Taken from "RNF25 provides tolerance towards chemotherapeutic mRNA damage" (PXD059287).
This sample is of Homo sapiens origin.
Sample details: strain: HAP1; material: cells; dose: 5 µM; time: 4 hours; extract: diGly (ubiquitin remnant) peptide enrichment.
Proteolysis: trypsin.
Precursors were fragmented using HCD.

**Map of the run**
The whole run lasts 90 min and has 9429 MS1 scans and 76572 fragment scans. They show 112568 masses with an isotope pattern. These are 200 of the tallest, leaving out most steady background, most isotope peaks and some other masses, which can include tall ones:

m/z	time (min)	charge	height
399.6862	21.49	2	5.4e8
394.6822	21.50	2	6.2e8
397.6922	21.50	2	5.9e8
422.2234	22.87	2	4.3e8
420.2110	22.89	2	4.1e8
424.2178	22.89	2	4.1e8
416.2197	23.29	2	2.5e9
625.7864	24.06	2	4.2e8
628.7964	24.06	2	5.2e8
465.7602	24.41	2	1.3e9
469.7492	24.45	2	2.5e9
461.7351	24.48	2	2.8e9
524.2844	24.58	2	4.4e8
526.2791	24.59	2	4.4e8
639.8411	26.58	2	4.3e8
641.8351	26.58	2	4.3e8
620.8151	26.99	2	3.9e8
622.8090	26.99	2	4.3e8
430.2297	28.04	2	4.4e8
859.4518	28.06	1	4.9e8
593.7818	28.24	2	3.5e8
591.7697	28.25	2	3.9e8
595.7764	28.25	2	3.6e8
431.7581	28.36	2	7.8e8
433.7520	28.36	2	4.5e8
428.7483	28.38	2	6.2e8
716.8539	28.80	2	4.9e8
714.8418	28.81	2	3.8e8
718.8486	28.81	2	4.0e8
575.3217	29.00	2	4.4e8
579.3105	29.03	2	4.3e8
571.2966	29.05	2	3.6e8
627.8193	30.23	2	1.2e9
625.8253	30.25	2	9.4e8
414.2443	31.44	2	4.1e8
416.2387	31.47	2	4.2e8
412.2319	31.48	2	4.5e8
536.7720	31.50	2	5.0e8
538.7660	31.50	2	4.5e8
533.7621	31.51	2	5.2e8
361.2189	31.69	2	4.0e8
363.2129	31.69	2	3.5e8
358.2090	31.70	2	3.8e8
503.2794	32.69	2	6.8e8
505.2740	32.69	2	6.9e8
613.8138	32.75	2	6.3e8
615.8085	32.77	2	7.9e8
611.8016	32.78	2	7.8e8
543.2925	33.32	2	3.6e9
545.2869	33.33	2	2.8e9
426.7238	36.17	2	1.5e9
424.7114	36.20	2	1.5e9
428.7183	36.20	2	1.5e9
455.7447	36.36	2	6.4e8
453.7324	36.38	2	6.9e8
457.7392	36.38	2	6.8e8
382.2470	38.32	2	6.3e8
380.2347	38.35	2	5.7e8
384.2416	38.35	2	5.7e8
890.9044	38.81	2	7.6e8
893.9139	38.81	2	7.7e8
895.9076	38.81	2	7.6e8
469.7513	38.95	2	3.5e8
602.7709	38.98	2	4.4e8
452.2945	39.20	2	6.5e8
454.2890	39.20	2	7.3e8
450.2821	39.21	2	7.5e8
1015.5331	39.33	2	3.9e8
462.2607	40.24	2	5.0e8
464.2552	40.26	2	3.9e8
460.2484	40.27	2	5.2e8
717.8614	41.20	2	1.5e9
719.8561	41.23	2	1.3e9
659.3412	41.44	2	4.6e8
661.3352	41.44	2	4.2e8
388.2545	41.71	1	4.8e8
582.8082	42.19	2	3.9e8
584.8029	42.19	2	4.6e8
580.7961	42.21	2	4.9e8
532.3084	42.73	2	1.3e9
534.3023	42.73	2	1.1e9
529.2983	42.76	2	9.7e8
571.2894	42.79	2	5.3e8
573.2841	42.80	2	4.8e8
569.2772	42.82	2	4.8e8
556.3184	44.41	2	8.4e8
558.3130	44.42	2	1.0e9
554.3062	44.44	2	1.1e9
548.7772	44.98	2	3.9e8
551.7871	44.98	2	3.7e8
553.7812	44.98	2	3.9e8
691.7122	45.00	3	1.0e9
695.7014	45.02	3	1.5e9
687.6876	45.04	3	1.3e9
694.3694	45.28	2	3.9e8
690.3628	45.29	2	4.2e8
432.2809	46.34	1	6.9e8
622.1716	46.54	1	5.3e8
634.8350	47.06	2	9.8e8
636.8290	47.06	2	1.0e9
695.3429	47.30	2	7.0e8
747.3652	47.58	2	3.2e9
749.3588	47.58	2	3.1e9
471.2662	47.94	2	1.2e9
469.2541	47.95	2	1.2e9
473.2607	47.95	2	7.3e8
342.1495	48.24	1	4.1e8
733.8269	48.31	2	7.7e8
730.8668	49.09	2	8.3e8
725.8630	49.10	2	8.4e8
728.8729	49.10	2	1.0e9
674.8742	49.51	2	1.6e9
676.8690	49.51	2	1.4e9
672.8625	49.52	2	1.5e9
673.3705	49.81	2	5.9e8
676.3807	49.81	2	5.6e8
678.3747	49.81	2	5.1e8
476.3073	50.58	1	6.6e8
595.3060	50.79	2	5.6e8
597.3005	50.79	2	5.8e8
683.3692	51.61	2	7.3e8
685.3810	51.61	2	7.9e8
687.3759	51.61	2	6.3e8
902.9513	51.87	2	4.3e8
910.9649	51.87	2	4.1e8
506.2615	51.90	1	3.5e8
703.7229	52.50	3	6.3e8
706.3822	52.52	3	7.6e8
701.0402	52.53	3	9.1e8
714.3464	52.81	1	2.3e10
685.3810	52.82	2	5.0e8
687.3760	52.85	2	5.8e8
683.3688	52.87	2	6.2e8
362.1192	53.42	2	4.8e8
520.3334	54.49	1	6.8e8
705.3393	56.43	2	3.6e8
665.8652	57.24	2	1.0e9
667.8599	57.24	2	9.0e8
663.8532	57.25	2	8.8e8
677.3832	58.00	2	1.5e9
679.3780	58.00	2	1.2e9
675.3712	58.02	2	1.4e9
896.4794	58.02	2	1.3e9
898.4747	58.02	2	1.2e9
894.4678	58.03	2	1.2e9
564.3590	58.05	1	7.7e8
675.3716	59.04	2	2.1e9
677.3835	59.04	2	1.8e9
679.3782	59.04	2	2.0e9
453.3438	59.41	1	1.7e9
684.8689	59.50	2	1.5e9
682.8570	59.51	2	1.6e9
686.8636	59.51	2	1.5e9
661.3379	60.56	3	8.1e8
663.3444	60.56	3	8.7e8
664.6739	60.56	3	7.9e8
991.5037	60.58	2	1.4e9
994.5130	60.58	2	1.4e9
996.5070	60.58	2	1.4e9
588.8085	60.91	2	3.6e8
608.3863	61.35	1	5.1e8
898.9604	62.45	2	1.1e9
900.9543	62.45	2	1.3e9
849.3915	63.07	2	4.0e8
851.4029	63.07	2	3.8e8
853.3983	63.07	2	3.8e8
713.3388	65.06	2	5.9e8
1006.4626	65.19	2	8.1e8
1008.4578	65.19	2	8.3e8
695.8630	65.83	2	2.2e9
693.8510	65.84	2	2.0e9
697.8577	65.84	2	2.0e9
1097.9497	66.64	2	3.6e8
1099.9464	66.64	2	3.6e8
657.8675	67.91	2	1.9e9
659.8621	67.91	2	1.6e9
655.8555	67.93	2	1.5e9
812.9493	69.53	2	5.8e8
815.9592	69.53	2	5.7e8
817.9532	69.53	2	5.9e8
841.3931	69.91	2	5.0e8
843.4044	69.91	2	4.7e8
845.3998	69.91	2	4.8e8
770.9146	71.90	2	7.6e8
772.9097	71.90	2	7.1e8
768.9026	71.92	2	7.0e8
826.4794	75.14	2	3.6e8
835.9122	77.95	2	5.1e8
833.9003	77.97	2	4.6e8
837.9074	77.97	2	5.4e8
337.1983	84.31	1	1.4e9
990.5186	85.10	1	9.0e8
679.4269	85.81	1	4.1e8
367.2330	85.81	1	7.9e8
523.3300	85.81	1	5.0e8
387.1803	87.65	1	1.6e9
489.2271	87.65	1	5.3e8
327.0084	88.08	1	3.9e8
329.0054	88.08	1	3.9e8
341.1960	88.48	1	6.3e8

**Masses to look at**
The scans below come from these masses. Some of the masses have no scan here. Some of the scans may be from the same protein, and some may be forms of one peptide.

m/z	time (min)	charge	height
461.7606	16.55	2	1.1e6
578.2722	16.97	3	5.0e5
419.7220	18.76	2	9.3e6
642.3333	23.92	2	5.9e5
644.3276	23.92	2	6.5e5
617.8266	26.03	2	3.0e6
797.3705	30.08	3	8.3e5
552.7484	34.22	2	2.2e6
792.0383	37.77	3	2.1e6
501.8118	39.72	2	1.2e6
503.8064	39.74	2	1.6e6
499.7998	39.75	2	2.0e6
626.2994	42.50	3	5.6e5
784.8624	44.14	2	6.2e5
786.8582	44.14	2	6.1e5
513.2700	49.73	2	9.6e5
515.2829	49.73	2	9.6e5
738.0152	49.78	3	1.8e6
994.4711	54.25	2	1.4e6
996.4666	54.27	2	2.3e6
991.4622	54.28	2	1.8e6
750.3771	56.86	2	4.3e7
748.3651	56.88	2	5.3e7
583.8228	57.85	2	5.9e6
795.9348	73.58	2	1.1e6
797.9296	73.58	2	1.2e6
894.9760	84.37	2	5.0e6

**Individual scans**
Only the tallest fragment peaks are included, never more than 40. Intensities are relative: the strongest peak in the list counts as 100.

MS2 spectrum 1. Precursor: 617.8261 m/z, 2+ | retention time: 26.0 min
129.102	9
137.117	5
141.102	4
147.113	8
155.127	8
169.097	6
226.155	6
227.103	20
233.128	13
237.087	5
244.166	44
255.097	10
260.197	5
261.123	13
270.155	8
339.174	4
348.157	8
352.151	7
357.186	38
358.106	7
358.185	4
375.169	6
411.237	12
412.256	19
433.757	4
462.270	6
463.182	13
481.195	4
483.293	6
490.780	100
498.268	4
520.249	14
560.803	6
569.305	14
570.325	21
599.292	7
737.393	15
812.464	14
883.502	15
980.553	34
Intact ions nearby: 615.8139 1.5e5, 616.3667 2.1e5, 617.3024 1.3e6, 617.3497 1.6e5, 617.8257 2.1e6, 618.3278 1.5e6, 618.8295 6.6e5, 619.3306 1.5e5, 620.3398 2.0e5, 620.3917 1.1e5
Best match: [+42.0106]-PDPAK[+114.0429]SAPAPK
Estimated confidence: very strong
Protein: Histone H2B type 1-H (H2BC9, Q93079) (or a close relative)
Labelled peaks: y1-H2O (129.102), int. PA-CO (141.102), y1 (147.113), int. PA (169.097), y2-H2O (226.155), a2 (227.103), b2-H2O (237.087), y2 (244.166), b2 (255.097), b3 (352.151), int. PAK[+114.0429] (411.237), y4 (412.256), y5 (483.293), y9^2 (490.780), int. PAK[+114.0429]S (498.268), int. PAK[+114.0429]SA (569.305), y6 (570.325), y7 (812.464), y8 (883.502), y9 (980.553)

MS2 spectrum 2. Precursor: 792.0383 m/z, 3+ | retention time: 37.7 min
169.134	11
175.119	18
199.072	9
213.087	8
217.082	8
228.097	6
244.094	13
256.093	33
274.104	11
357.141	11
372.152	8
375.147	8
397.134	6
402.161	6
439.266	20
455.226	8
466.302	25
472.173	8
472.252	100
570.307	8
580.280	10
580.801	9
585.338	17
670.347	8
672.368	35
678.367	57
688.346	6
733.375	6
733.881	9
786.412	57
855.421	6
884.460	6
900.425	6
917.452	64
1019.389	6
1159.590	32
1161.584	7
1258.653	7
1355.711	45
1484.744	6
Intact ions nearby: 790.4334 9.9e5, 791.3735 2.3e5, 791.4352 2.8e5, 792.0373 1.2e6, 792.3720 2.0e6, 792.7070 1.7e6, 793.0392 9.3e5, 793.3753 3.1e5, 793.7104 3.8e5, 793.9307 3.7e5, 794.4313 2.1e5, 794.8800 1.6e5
Best match: GSETDSAQDQPVK[+114.0429]MNSLPAER
Estimated confidence: very strong
Protein: Glycylpeptide N-tetradecanoyltransferase 1 (NMT1, P30419)
Labelled peaks: y1 (175.119), int. SE-H2O (199.072), int. SE (217.082), int. QD (244.094), b3-H2O (256.093), b3 (274.104), b4-H2O (357.141), int. QDQ (372.152), int. DSAQ (402.161), int. PVK[+114.0429] (439.266), y4-NH3 (455.226), b5-H2O (472.173), y4 (472.252), int. PVK[+114.0429]M (570.307), y5 (585.338), y6 (672.368), y12-NH3^2 (733.881), y7 (786.412), y14-NH3^2 (855.421), y8-NH3 (900.425), y8 (917.452), b10 (1019.389), y9 (1159.590), y10 (1258.653), y11 (1355.711)

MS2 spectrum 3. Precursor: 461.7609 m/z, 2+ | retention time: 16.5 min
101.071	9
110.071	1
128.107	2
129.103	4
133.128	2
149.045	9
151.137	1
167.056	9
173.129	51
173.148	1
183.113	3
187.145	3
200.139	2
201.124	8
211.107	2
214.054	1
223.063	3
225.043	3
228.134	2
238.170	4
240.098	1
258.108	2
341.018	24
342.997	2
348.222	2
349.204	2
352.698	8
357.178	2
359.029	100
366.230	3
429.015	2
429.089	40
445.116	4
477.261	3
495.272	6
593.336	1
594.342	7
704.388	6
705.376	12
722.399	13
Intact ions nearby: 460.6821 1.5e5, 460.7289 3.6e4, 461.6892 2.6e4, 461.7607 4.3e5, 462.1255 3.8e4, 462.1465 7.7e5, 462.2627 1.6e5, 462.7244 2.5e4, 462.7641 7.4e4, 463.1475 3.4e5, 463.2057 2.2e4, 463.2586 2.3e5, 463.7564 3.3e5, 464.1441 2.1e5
Best match: TVQVEQSK[+4.0251]
Estimated confidence: very strong
Protein: Septin-7 (SEPTIN7, Q16181)
Labelled peaks: Q immonium (101.071), y1-H2O (133.128), y1 (151.137), a2 (173.129), b2-H2O (183.113), b2 (201.124), y2 (238.170), y3-H2O (348.222), y3-NH3 (349.204), y6-H2O^2 (352.698), int. QVE (357.178), y3 (366.230), y4-H2O (477.261), y4 (495.272), y5 (594.342), y6-H2O (704.388), y6-NH3 (705.376), y6 (722.399)

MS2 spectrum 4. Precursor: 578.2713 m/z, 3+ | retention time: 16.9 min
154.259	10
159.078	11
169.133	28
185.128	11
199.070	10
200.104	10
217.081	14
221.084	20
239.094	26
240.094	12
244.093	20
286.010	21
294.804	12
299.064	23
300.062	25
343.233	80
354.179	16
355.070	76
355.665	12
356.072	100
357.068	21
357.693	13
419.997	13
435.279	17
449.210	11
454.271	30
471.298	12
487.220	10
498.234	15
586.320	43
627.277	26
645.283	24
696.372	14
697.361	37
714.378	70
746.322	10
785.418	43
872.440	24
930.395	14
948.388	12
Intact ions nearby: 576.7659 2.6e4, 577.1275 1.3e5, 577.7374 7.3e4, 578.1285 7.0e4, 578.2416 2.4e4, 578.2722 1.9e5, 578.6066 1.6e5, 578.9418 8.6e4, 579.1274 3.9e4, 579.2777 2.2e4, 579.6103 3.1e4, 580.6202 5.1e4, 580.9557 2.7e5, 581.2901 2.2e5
Best match: EK[+114.0429]GSETDSAQDQPVK
Estimated confidence: very strong
Protein: Glycylpeptide N-tetradecanoyltransferase 1 (NMT1, P30419)
Labelled peaks: int. SA (159.078), int. SE-H2O (199.070), int. AQ (200.104), int. SE (217.081), int. QD (244.093), y3 (343.233), b2-H2O (354.179), y6^2 (357.693), y4-NH3 (454.271), y4 (471.298), b4-H2O (498.234), y5 (586.320), b5-H2O (627.277), b5 (645.283), y6-H2O (696.372), y6-NH3 (697.361), y6 (714.378), b6 (746.322), y7 (785.418), y8 (872.440), b8 (948.388)

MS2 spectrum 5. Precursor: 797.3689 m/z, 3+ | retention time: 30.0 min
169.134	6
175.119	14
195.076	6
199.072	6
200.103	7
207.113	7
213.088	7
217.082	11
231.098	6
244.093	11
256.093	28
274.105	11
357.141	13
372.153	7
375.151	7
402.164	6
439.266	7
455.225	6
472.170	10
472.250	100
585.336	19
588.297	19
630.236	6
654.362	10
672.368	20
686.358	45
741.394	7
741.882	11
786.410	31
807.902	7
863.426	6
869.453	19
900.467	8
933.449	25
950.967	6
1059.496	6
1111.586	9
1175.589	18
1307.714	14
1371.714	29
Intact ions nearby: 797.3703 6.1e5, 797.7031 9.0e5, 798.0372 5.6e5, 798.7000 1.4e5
Relative to scan 2, this peptide measures about 15.99 Da heavier. The peaks in common include scan 2's b3, y1, y4, y5, y6 and y7. Moved by the same mass: that scan's y8 to 933.449, y9 to 1175.589, y11 to 1371.714.
Best match: GSETDSAQDQPVK[+114.0429]M[+15.9949]NSLPAER
Estimated confidence: very strong
Protein: Glycylpeptide N-tetradecanoyltransferase 1 (NMT1, P30419)
Labelled peaks: y1 (175.119), int. SE-H2O (199.072), int. AQ (200.103), int. ET-H2O (213.088), int. SE (217.082), int. ET (231.098), int. QD (244.093), b3-H2O (256.093), b3 (274.105), b4-H2O (357.141), int. QDQ (372.153), b4 (375.151), int. DSAQ (402.164), int. PVK[+114.0429] (439.266), y4-NH3 (455.225), b5-H2O (472.170), y4 (472.250), y5 (585.336), y9^2 (588.297), b7-H2O (630.236), y6-H2O (654.362), y6 (672.368), y11^2 (686.358), y7 (786.410), y13^2 (807.902), y14-NH3^2 (863.426), y8-CH4SO (869.453), y8 (933.449), y16^2 (950.967), y9-CH4SO (1111.586), y9 (1175.589), y11-CH4SO (1307.714), y11 (1371.714)

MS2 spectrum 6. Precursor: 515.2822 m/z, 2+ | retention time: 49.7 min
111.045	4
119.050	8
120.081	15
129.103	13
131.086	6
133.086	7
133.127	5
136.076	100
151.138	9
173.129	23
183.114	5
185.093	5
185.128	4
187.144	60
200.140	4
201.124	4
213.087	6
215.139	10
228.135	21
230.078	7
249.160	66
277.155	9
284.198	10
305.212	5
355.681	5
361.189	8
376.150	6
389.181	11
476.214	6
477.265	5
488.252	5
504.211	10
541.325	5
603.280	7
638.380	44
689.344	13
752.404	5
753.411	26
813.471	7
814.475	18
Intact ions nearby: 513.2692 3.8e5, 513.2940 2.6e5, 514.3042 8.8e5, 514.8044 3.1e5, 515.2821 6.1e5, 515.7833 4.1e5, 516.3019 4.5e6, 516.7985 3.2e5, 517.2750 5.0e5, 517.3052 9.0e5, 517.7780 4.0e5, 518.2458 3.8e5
Best match: YIDPSGFVK[+4.0251]
Estimated confidence: very strong
Protein: Ubiquitin carboxyl-terminal hydrolase 48 (USP48, Q86UV5)
Labelled peaks: F immonium (120.081), y1-H2O (133.127), Y immonium (136.076), y1 (151.138), int. PS (185.093), int. DP (213.087), a2 (249.160), b2 (277.155), int. PSGF (389.181), int. PSGFV (488.252), y5 (541.325), y6 (638.380), y7 (753.411)

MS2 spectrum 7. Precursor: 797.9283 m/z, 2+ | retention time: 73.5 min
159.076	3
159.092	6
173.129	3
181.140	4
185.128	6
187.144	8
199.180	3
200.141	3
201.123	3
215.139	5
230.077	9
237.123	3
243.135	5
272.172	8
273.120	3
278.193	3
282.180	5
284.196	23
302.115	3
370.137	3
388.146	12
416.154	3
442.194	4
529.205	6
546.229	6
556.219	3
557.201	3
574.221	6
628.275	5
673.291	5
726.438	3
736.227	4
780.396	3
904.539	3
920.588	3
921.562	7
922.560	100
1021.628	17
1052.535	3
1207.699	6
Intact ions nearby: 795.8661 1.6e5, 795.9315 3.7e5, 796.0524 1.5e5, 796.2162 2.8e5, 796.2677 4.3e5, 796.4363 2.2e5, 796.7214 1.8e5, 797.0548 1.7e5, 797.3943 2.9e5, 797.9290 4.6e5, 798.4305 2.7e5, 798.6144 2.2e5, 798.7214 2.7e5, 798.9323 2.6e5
Best match: TGNDWVPVTIIDVR[+10.0083]
Estimated confidence: very strong
Protein: NEDD4-binding protein 2-like 2 (N4BP2L2, Q92802)
Labelled peaks: b2 (159.076), W immonium (159.092), int. VT-CO (173.129), y1 (185.128), int. TI-CO (187.144), int. VT (201.123), int. TI (215.139), int. ND (230.077), b3 (273.120), y2 (284.196), int. DW (302.115), b4-H2O (370.137), b4 (388.146), int. NDW (416.154), a5 (546.229), b5-H2O (556.219), b5-NH3 (557.201), b5 (574.221), b6 (673.291), y6 (726.438), y8 (922.560), y9 (1021.628), y10 (1207.699)

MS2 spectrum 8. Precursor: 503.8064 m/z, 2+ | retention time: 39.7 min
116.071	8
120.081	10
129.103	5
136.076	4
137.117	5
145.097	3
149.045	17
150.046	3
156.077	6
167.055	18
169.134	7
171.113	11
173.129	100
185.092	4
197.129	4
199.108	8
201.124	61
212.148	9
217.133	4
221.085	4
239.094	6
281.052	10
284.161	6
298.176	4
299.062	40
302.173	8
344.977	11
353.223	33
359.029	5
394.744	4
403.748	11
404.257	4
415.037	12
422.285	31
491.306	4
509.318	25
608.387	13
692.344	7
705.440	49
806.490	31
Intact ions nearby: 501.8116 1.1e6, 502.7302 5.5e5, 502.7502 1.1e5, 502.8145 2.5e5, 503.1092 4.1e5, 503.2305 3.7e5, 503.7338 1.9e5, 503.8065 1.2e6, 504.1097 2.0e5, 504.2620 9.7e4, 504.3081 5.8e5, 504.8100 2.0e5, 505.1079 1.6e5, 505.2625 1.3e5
Best match: TVTPVSPLGK[+8.0142]
Estimated confidence: very strong
Protein: UL16-binding protein 2 (ULBP2, Q9BZM5) (or a close relative)
Labelled peaks: y1-H2O (137.117), int. PV-CO (169.134), int. LG (171.113), a2 (173.129), int. SP (185.092), int. PV (197.129), int. TP (199.108), b2 (201.124), y2 (212.148), b3-H2O (284.161), int. VTP (298.176), b3 (302.173), y7^2 (353.223), y8-H2O^2 (394.744), y8^2 (403.748), y4 (422.285), y5-H2O (491.306), y5 (509.318), y6 (608.387), y7 (705.440), y8 (806.490)

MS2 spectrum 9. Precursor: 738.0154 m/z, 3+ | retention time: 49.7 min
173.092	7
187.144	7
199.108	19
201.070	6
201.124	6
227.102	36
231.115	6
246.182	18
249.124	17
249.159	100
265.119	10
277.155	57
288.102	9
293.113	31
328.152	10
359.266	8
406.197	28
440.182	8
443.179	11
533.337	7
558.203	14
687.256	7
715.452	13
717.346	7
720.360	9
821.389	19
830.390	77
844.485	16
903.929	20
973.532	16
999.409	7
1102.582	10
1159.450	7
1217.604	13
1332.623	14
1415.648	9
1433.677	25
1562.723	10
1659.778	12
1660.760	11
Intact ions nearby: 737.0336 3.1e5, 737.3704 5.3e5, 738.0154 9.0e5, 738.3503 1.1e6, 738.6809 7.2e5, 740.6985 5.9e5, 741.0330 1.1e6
Best match: IYEFPETDDEEENK[+114.0429]LVK
Estimated confidence: very strong
Protein: Septin-7 (SEPTIN7, Q16181)
Labelled peaks: int. PE-CO (199.108), int. PE (227.102), y2 (246.182), a2 (249.159), int. YE-CO (265.119), b2 (277.155), int. YE (293.113), int. PET (328.152), y3 (359.266), b3 (406.197), int. YEF (440.182), int. PETD (443.179), int. PETDD (558.203), y5 (715.452), y11^2 (717.346), y13-H2O^2 (821.389), y13^2 (830.390), y6 (844.485), y14^2 (903.929), y7 (973.532), y8 (1102.582), y9 (1217.604), y10 (1332.623), y11-H2O (1415.648), y11 (1433.677), y12 (1562.723), y13 (1659.778)

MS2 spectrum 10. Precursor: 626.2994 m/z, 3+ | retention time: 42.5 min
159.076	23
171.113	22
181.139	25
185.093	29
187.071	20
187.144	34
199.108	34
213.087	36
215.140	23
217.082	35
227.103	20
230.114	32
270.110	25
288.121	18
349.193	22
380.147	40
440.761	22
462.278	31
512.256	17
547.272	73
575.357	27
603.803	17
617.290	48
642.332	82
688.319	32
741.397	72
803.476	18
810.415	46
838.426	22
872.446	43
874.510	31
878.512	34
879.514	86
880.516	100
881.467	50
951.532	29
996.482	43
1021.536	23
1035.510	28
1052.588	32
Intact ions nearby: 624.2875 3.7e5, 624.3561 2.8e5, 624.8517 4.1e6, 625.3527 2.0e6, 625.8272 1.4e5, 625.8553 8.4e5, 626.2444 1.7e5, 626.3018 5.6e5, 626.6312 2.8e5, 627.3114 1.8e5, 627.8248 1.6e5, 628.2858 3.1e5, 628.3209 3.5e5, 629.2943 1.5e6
Best match: ADTLTPEEC[+125.0477]QQFKK[+114.0429]
Estimated confidence: weak
Next best: ADTLTPEEC[+125.0477]QQFK[+114.0429]K, very weak
The fragments leave the site open.
Protein: Septin-7 (SEPTIN7, Q16181), if the peptide is right
Labelled peaks (top candidate): a2 (159.076), b2 (187.071), b3-H2O (270.110), b3 (288.121), y9^2 (688.319)

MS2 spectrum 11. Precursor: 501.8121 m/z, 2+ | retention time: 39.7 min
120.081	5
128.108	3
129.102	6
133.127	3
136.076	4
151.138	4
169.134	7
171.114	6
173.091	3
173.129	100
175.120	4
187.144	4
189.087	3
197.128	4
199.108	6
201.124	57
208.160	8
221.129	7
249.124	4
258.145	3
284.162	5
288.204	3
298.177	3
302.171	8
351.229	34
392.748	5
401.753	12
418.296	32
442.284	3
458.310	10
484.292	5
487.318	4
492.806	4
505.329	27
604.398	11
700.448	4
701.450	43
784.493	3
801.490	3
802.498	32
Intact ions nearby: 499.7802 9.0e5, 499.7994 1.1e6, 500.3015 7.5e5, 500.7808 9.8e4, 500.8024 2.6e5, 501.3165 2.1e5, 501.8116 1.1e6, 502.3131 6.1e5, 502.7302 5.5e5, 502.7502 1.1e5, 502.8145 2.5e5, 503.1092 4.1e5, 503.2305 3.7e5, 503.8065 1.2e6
Compared with scan 8, the neutral mass is about 3.99 Da lighter. Shared peaks include scan 8's b2 and b3. Shifted by that mass: scan 8's y2 to 208.160, y4 to 418.296, y5 to 505.329, y6 to 604.398, y7 to 701.450.
Best match: TVTPVSPLGK[+4.0251]
Estimated confidence: very strong
Protein: UL16-binding protein 2 (ULBP2, Q9BZM5) (or a close relative)
Labelled peaks: y1-H2O (133.127), y1 (151.138), int. PV-CO (169.134), int. LG (171.114), a2 (173.129), int. PV (197.128), int. TP (199.108), b2 (201.124), y2 (208.160), b3-H2O (284.162), int. VTP (298.177), b3 (302.171), y7^2 (351.229), y8-H2O^2 (392.748), y8^2 (401.753), y4 (418.296), y9-H2O^2 (442.284), y5-H2O (487.318), p-H2O^2 (492.806), y5 (505.329), y6 (604.398), y7 (701.450), y8-H2O (784.493), y8 (802.498)

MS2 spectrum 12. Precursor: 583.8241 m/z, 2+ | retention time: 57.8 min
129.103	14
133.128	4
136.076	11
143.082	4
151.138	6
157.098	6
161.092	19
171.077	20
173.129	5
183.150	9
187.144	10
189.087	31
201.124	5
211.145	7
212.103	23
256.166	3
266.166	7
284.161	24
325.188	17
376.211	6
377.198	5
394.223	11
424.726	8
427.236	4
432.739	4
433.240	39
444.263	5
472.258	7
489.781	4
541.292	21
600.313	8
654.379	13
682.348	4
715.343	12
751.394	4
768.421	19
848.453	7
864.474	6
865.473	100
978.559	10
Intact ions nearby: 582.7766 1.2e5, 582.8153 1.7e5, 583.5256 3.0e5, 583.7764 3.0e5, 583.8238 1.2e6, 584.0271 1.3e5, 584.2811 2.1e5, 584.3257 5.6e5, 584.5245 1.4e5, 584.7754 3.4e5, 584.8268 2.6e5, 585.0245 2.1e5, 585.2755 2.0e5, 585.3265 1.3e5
Best match: TSLPNLFQDK[+4.0251]
Estimated confidence: very strong
Protein: Ubiquitin carboxyl-terminal hydrolase 48 (USP48, Q86UV5)
Labelled peaks: y1-H2O (133.128), y1 (151.138), a2 (161.092), b2-H2O (171.077), int. SL-CO (173.129), int. LP-CO (183.150), b2 (189.087), int. SL (201.124), int. LP (211.145), int. PN (212.103), y2 (266.166), b3-H2O (284.161), int. LPN (325.188), y3-H2O (376.211), y3-NH3 (377.198), y3 (394.223), y7-NH3^2 (424.726), y7^2 (433.240), int. PNLF (472.258), y8^2 (489.781), y4 (541.292), int. PNLFQ (600.313), y5 (654.379), int. PNLFQD (715.343), y6-NH3 (751.394), y6 (768.421), y7-NH3 (848.453), y7 (865.473), y8 (978.559)

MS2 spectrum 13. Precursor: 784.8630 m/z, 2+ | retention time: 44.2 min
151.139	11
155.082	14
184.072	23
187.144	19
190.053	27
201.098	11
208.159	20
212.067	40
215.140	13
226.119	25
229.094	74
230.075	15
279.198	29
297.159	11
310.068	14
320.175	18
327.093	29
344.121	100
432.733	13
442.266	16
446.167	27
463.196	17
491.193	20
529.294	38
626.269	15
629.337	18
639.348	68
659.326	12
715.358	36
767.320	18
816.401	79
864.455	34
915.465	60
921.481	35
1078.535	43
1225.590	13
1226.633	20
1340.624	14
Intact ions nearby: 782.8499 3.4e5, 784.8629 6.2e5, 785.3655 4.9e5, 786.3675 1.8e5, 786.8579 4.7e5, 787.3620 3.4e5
Best match: NNDFYVTGESYAGK[+4.0251]
Estimated confidence: very strong
Protein: Probable serine carboxypeptidase CPVL (CPVL, Q9H3G5)
Labelled peaks: y1 (151.139), a2 (201.098), y2 (208.159), b2-NH3 (212.067), b2 (229.094), int. ND (230.075), y3 (279.198), b3-NH3 (327.093), b3 (344.121), y4 (442.266), a4 (463.196), b4 (491.193), y5 (529.294), y7 (715.358), y8 (816.401), y9 (915.465), y10 (1078.535), y11 (1225.590), y12 (1340.624)

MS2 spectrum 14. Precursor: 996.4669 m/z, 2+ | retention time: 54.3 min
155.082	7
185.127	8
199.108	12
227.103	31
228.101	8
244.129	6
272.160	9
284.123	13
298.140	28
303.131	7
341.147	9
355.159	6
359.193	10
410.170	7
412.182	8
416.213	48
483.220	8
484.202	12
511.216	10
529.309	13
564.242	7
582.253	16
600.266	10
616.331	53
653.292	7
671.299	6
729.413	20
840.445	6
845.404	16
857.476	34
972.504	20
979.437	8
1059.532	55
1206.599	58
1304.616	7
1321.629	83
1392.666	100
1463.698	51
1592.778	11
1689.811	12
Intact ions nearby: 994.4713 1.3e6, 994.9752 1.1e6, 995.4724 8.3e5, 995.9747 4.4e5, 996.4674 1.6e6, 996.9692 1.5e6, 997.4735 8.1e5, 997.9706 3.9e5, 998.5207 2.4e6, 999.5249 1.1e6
Best match: TSGGPEAADFSDQLSLGSSR[+10.0083]
Estimated confidence: very strong
Protein: RNA polymerase II-associated protein 1 (RPAP1, Q9BWH6)
Labelled peaks: int. GP (155.082), y1 (185.127), int. PE-CO (199.108), int. PE (227.103), b3-H2O (228.101), y2 (272.160), int. GPE (284.123), int. PEA (298.140), b4 (303.131), int. GGPE (341.147), int. GPEA (355.159), y3 (359.193), y4 (416.213), int. PEAAD (484.202), b6-H2O (511.216), b7-H2O (582.253), b7 (600.266), y6 (616.331), b8-H2O (653.292), b8 (671.299), y7 (729.413), y8-NH3 (840.445), y16^2 (845.404), y8 (857.476), y9 (972.504), y10 (1059.532), y11 (1206.599), y12-NH3 (1304.616), y12 (1321.629), y13 (1392.666), y14 (1463.698), y16 (1689.811)

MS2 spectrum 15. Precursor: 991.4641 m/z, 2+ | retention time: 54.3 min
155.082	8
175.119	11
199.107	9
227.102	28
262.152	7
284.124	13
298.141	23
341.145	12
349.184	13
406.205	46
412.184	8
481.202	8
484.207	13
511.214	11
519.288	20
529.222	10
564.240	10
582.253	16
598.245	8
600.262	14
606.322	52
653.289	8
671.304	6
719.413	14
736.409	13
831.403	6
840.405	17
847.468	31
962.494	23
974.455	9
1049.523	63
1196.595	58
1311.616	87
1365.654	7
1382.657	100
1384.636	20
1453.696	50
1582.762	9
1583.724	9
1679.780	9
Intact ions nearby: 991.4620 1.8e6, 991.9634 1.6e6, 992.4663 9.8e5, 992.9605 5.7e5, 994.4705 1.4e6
Compared with scan 14, this peptide measures about 10.01 Da lighter. Shared peaks include scan 14's b7 and b8. Shifted by that mass: that scan's y1 to 175.119, y2 to 262.152, y3 to 349.184, y4 to 406.205, y6 to 606.322.
Best match: TSGGPEAADFSDQLSLGSSR
Estimated confidence: very strong
Protein: RNA polymerase II-associated protein 1 (RPAP1, Q9BWH6)
Labelled peaks: int. GP (155.082), y1 (175.119), int. PE-CO (199.107), int. PE (227.102), y2 (262.152), int. GPE (284.124), int. PEA (298.141), int. GGPE (341.145), y3 (349.184), y4 (406.205), int. PEAAD (484.207), b6-H2O (511.214), y5 (519.288), b6 (529.222), b7-H2O (582.253), b7 (600.262), y6 (606.322), b8-H2O (653.289), b8 (671.304), y7 (719.413), y16-H2O^2 (831.403), y16^2 (840.405), y8 (847.468), y9 (962.494), y10 (1049.523), y11 (1196.595), y12 (1311.616), y13 (1382.657), y14 (1453.696), y15 (1582.762), y16 (1679.780)

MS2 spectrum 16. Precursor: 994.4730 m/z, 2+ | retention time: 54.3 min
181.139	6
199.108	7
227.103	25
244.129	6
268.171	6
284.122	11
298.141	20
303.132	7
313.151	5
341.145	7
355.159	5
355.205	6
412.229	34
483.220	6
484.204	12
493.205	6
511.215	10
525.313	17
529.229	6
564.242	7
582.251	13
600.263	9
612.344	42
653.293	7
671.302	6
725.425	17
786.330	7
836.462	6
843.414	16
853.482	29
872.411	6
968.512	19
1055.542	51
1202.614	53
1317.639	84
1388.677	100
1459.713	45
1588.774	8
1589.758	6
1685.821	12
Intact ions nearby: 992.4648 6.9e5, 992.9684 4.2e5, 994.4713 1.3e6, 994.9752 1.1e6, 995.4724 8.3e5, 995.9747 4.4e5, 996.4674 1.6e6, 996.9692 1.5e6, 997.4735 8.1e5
Against scan 15, this peptide measures about 6.02 Da heavier. The peaks in common include that scan's b6, b7 and b8. Shifted by that mass: that scan's y1 to 181.139, y2 to 268.171, y3 to 355.205, y4 to 412.229, y5 to 525.313.
Best match: TSGGPEAADFSDQLSLGSSR[+6.0201]
Estimated confidence: very strong
Protein: RNA polymerase II-associated protein 1 (RPAP1, Q9BWH6)
Labelled peaks: y1 (181.139), int. PE-CO (199.108), int. PE (227.103), y2 (268.171), int. GPE (284.122), int. PEA (298.141), b4 (303.132), int. GGPE (341.145), y3 (355.205), y4 (412.229), int. PEAAD (484.204), b6-H2O (511.215), y5 (525.313), b6 (529.229), b7-H2O (582.251), b7 (600.263), y6 (612.344), b8-H2O (653.293), b8 (671.302), y7 (725.425), b9 (786.330), y8-NH3 (836.462), y16^2 (843.414), y8 (853.482), y9 (968.512), y10 (1055.542), y11 (1202.614), y12 (1317.639), y13 (1388.677), y14 (1459.713), y15 (1588.774), y16 (1685.821)

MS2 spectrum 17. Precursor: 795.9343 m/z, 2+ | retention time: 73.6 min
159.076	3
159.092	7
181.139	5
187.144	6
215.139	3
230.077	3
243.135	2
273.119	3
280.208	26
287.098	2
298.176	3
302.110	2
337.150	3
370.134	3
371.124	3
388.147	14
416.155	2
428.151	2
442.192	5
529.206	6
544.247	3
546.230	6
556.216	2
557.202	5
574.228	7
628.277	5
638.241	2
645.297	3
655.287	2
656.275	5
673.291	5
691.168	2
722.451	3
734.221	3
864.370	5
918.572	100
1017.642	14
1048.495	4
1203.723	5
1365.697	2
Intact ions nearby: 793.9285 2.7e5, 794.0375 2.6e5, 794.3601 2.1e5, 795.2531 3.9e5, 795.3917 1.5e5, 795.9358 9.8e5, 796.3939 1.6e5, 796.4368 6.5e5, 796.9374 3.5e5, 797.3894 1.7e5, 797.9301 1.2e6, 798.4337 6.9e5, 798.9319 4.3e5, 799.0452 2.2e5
Compared with scan 7, this peptide measures about 3.99 Da lighter. The peaks in common include that scan's b2, b3, b4, b5 and b6. Moved by the same mass: scan 7's y1 to 181.139, y2 to 280.208, y6 to 722.451, y8 to 918.572, y9 to 1017.642.
Best match: TGNDWVPVTIIDVR[+6.0201]
Estimated confidence: very strong
Protein: NEDD4-binding protein 2-like 2 (N4BP2L2, Q92802)
Labelled peaks: b2 (159.076), W immonium (159.092), y1 (181.139), int. TI-CO (187.144), int. TI (215.139), int. ND (230.077), b3 (273.119), y2 (280.208), int. GND (287.098), int. PVT (298.176), b4-H2O (370.134), b4-NH3 (371.124), b4 (388.147), int. NDW (416.155), a5 (546.230), b5-H2O (556.216), b5-NH3 (557.202), b5 (574.228), a6 (645.297), b6-H2O (655.287), b6-NH3 (656.275), b6 (673.291), y6 (722.451), y8 (918.572), y9 (1017.642), y10 (1203.723)

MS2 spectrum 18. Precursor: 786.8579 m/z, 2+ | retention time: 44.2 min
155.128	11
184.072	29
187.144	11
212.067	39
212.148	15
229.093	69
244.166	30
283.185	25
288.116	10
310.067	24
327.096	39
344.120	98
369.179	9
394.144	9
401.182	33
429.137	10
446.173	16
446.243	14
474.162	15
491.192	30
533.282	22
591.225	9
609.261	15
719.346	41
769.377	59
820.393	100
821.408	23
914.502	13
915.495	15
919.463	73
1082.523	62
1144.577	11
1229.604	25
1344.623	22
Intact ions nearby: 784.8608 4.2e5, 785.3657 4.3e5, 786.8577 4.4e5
Against scan 13, the neutral mass is about 3.99 Da heavier. The peaks in common include that scan's b2, b3 and b4. Shifted by that mass: scan 13's y1 to 155.128, y2 to 212.148, y3 to 283.185, y5 to 533.282, y7 to 719.346.
Best match: NNDFYVTGESYAGK[+8.0142]
Estimated confidence: very strong
Protein: Probable serine carboxypeptidase CPVL (CPVL, Q9H3G5)
Labelled peaks: y1 (155.128), b2-NH3 (212.067), y2 (212.148), b2 (229.093), y3 (283.185), b3-NH3 (327.096), b3 (344.120), b4-NH3 (474.162), b4 (491.192), y5 (533.282), y7 (719.346), y8 (820.393), y9 (919.463), y10 (1082.523), y11 (1229.604), y12 (1344.623)

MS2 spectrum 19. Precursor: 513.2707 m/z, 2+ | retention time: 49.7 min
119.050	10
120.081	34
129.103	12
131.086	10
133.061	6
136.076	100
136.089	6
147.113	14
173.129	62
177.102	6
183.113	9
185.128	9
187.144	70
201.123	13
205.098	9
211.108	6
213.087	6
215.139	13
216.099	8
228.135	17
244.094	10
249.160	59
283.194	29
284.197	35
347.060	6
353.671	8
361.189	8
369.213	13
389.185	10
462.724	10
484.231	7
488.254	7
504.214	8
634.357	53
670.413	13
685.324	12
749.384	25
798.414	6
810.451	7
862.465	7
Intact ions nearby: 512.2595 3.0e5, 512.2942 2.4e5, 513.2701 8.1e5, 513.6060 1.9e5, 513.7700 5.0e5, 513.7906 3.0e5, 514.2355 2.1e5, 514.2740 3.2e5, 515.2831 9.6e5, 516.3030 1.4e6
Relative to scan 6, this peptide measures about 4.02 Da lighter. Shifted by that mass: scan 6's y1 to 147.113, y6 to 634.357, y7 to 749.384.
Best match: YIDPSGFVK
Estimated confidence: very strong
Protein: Ubiquitin carboxyl-terminal hydrolase 48 (USP48, Q86UV5)
Labelled peaks: F immonium (120.081), y1-H2O (129.103), Y immonium (136.076), y1 (147.113), a2 (249.160), int. PSGF (389.185), int. PSGFV (488.254), y6 (634.357), y7 (749.384), y8 (862.465)

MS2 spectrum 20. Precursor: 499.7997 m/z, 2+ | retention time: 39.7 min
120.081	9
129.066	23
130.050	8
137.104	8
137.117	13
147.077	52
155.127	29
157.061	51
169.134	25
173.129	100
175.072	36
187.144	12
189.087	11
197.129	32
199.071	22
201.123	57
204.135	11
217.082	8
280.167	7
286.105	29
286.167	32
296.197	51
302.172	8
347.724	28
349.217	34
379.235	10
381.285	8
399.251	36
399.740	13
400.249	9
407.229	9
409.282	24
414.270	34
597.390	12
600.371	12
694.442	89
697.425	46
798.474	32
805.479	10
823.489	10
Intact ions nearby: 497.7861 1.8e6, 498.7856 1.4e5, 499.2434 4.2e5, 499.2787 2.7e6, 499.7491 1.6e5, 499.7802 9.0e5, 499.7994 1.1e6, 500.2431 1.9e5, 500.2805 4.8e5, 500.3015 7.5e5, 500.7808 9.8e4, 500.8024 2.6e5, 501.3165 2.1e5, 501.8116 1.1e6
Against scan 11, the neutral mass is about 4.02 Da lighter. The peaks in common include that scan's b2 and b3. Shifted by that mass, divided by the ion's charge: scan 11's y2 to 204.135, y4 to 414.270, y6 to 600.371, y7 to 697.425, y7^2 to 349.217.
Best match: TVTPVSPLGK
Estimated confidence: very strong
Protein: UL16-binding protein 2 (ULBP2, Q9BZM5) (or a close relative)
Labelled peaks: a2 (173.129), b2 (201.123), y2 (204.135), b3 (302.172), y7^2 (349.217), y8^2 (399.740), y4 (414.270), y6 (600.371), y7 (697.425), y8 (798.474)

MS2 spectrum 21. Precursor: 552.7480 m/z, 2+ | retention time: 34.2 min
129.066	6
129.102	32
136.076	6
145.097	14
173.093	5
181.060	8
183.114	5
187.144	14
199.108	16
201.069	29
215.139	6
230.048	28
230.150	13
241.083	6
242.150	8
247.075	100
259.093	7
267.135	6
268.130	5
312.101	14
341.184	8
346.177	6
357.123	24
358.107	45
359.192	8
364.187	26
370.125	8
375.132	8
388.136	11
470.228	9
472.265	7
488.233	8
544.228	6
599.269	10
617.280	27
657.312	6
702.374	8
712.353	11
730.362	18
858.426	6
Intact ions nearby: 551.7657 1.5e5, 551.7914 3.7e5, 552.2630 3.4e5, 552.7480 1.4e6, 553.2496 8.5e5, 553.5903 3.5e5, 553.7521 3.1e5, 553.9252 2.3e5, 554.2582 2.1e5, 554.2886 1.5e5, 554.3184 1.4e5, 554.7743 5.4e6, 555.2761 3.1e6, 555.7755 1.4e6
Best match: TKEEELQC[+125.0477]
Estimated confidence: strong
Protein: Tumor protein D53 (TPD52L1, Q16890)
Labelled peaks: b2 (230.150), int. EE-H2O (241.083), int. LQ (242.150), y1 (247.075), int. EE (259.093), b3-H2O (341.184), y2-H2O (357.123), y2-NH3 (358.107), b3 (359.192), int. EEE-H2O (370.125), y2 (375.132), int. EEE (388.136), b4-H2O (470.228), b4 (488.233), p-NH3^2 (544.228), b5-H2O (599.269), b5 (617.280), b6-H2O (712.353), b6 (730.362), b7 (858.426)

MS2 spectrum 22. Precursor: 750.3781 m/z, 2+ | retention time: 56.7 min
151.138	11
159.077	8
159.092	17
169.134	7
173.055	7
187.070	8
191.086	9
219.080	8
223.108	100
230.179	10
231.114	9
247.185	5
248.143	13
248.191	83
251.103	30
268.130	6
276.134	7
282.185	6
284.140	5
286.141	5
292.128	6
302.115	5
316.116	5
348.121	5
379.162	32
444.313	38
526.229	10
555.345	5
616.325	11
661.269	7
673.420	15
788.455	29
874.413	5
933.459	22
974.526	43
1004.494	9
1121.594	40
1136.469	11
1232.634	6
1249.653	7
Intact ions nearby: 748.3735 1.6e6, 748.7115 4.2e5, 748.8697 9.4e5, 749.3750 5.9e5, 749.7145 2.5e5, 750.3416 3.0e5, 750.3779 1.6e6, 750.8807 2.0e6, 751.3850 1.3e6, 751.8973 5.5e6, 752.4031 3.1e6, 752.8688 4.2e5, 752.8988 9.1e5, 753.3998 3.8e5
Best match: SYQFWDTQPVPK[+4.0251]
Estimated confidence: very strong
Protein: Glycylpeptide N-tetradecanoyltransferase 1 (NMT1, P30419)
Labelled peaks: y1 (151.138), W immonium (159.092), a2 (223.108), y2-H2O (230.179), y2 (248.191), b2 (251.103), int. QF (276.134), int. YQ (292.128), int. WD (302.115), b3 (379.162), y4 (444.313), b4 (526.229), y5-NH3 (555.345), y10-H2O^2 (616.325), y6 (673.420), y8 (974.526), y9 (1121.594), b9-NH3 (1136.469), y10-NH3 (1232.634), y10 (1249.653)

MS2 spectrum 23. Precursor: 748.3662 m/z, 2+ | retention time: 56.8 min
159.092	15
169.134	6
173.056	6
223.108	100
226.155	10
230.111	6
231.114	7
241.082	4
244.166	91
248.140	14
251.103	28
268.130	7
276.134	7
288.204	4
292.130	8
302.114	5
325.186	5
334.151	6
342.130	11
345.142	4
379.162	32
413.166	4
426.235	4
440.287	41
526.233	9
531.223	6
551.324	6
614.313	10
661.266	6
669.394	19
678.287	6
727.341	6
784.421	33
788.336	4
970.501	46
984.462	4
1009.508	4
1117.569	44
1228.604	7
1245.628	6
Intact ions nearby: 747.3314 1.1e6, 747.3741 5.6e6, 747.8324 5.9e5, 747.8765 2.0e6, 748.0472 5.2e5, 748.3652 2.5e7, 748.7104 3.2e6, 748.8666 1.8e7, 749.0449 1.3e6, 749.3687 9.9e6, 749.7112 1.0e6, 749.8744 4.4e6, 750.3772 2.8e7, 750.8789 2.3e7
Against scan 22, this peptide measures about 4.02 Da lighter. Recurring here: that scan's b2, b3 and b4. Shifted by that mass: scan 22's y2 to 244.166, y4 to 440.287, y6 to 669.394, y8 to 970.501, y9 to 1117.569.
Best match: SYQFWDTQPVPK
Estimated confidence: very strong
Protein: Glycylpeptide N-tetradecanoyltransferase 1 (NMT1, P30419)
Labelled peaks: W immonium (159.092), a2 (223.108), y2-H2O (226.155), y2 (244.166), int. QF-CO (248.140), b2 (251.103), int. QF (276.134), int. YQ (292.130), int. WD (302.114), int. QPV (325.186), int. DTQ (345.142), b3 (379.162), int. TQPV (426.235), y4 (440.287), b4 (526.233), int. WDTQ (531.223), y5-NH3 (551.324), y10-H2O^2 (614.313), y6 (669.394), y7 (784.421), y8 (970.501), y9 (1117.569), y10-NH3 (1228.604), y10 (1245.628)

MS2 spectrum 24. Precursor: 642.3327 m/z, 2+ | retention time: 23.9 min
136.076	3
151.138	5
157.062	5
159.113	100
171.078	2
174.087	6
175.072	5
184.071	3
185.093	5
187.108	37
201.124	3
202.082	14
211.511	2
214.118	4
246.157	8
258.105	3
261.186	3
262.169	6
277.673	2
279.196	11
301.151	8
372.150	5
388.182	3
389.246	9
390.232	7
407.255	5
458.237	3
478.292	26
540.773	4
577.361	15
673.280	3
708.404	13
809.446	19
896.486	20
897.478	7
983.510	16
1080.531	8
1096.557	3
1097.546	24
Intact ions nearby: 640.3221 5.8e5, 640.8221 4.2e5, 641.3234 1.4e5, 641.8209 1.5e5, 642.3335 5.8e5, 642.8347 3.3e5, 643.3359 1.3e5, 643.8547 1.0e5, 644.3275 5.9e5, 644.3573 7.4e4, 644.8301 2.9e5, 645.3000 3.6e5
Best match: SVNSSTMVAQQK[+4.0251]
Estimated confidence: very strong
Protein: Septin-7 (SEPTIN7, Q16181)
Labelled peaks: y1 (151.138), int. SS-H2O (157.062), a2 (159.113), int. NS-CO (174.087), int. SS (175.072), int. NS-H2O (184.071), b2 (187.108), int. NS (202.082), int. VN (214.118), y2-H2O (261.186), y2-NH3 (262.169), y2 (279.196), b3 (301.151), b4 (388.182), y3-H2O (389.246), y3-NH3 (390.232), y3 (407.255), y4 (478.292), y10-NH3^2 (540.773), y5 (577.361), y6 (708.404), y7 (809.446), y8 (896.486), y9 (983.510), y10-NH3 (1080.531), y10 (1097.546)

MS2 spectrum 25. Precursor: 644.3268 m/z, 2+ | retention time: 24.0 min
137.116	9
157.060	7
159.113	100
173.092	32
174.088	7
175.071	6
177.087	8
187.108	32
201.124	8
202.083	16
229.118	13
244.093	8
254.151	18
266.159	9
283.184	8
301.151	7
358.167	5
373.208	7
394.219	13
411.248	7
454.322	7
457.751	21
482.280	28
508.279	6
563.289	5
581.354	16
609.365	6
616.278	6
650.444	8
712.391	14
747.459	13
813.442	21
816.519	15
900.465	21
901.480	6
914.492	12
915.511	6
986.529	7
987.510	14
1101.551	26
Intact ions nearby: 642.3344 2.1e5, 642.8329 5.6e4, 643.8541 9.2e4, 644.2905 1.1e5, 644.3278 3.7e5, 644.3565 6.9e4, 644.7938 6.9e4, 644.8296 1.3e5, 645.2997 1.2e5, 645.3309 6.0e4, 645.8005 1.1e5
Compared with scan 24, this peptide measures about 3.99 Da heavier. The peaks in common include that scan's b2 and b3. Moved by the same mass: that scan's y2 to 283.184, y3 to 411.248, y4 to 482.280, y5 to 581.354, y6 to 712.391.
Best match: SVNSSTMVAQQK[+8.0142]
Estimated confidence: very strong
Protein: Septin-7 (SEPTIN7, Q16181)
Labelled peaks: y1-H2O (137.116), int. SS-H2O (157.060), a2 (159.113), int. NS-CO (174.088), int. SS (175.071), b2 (187.108), int. NS (202.083), y2-NH3 (266.159), y2 (283.184), b3 (301.151), y3-NH3 (394.219), y3 (411.248), y4 (482.280), y5 (581.354), y6 (712.391), y7 (813.442), y8 (900.465), y9 (987.510), y10 (1101.551)

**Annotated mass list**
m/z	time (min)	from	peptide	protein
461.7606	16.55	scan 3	TVQVEQSK[+4.0251]	SEPTIN7
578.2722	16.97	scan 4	EK[+114.0429]GSETDSAQDQPVK	NMT1
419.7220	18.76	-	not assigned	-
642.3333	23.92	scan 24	SVNSSTMVAQQK[+4.0251]	SEPTIN7
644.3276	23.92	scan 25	SVNSSTMVAQQK[+8.0142]	SEPTIN7
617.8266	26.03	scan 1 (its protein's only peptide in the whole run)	[+42.0106]-PDPAK[+114.0429]SAPAPK	H2BC9 (or a close relative) (rests on one peptide)
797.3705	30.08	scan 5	GSETDSAQDQPVK[+114.0429]M[+15.9949]NSLPAER	NMT1
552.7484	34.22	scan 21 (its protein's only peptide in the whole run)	TKEEELQC[+125.0477]	TPD52L1 (rests on one peptide)
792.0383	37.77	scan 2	GSETDSAQDQPVK[+114.0429]MNSLPAER	NMT1
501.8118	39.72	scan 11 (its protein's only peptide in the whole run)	TVTPVSPLGK[+4.0251]	ULBP2 (or a close relative) (rests on one peptide)
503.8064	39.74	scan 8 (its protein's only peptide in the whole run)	TVTPVSPLGK[+8.0142]	ULBP2 (or a close relative) (rests on one peptide)
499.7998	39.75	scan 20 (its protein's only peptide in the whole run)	TVTPVSPLGK	ULBP2 (or a close relative) (rests on one peptide)
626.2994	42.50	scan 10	ADTLTPEEC[+125.0477]QQFKK[+114.0429] (uncertain)	SEPTIN7, if the peptide is right
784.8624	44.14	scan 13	NNDFYVTGESYAGK[+4.0251]	CPVL
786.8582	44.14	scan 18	NNDFYVTGESYAGK[+8.0142]	CPVL
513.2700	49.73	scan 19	YIDPSGFVK	USP48
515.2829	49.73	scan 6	YIDPSGFVK[+4.0251]	USP48
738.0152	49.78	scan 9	IYEFPETDDEEENK[+114.0429]LVK	SEPTIN7
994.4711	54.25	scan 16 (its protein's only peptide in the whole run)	TSGGPEAADFSDQLSLGSSR[+6.0201]	RPAP1 (rests on one peptide)
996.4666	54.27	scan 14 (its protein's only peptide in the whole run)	TSGGPEAADFSDQLSLGSSR[+10.0083]	RPAP1 (rests on one peptide)
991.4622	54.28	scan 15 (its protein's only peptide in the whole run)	TSGGPEAADFSDQLSLGSSR	RPAP1 (rests on one peptide)
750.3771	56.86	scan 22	SYQFWDTQPVPK[+4.0251]	NMT1
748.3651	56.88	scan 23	SYQFWDTQPVPK	NMT1
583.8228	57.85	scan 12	TSLPNLFQDK[+4.0251]	USP48
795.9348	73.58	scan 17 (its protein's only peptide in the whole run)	TGNDWVPVTIIDVR[+6.0201]	N4BP2L2 (rests on one peptide)
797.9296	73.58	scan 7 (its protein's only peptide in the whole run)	TGNDWVPVTIIDVR[+10.0083]	N4BP2L2 (rests on one peptide)
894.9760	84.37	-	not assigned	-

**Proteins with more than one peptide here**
- Scans 2, 4, 5, 22 and 23: 3 peptides of Glycylpeptide N-tetradecanoyltransferase 1 (NMT1, P30419). These scans cover residues 66-88 and 116-127 of its 496 residues.
- Scans 3, 9, 24 and 25: 3 peptides of Septin-7 (SEPTIN7, Q16181). These scans cover residues 14-25, 90-97 and 222-238 of its 437 residues. Scan 10 may belong here too.
- Scans 6, 12 and 19: 2 peptides of Ubiquitin carboxyl-terminal hydrolase 48 (USP48, Q86UV5). These scans cover residues 162-170 and 718-727 of its 1035 residues.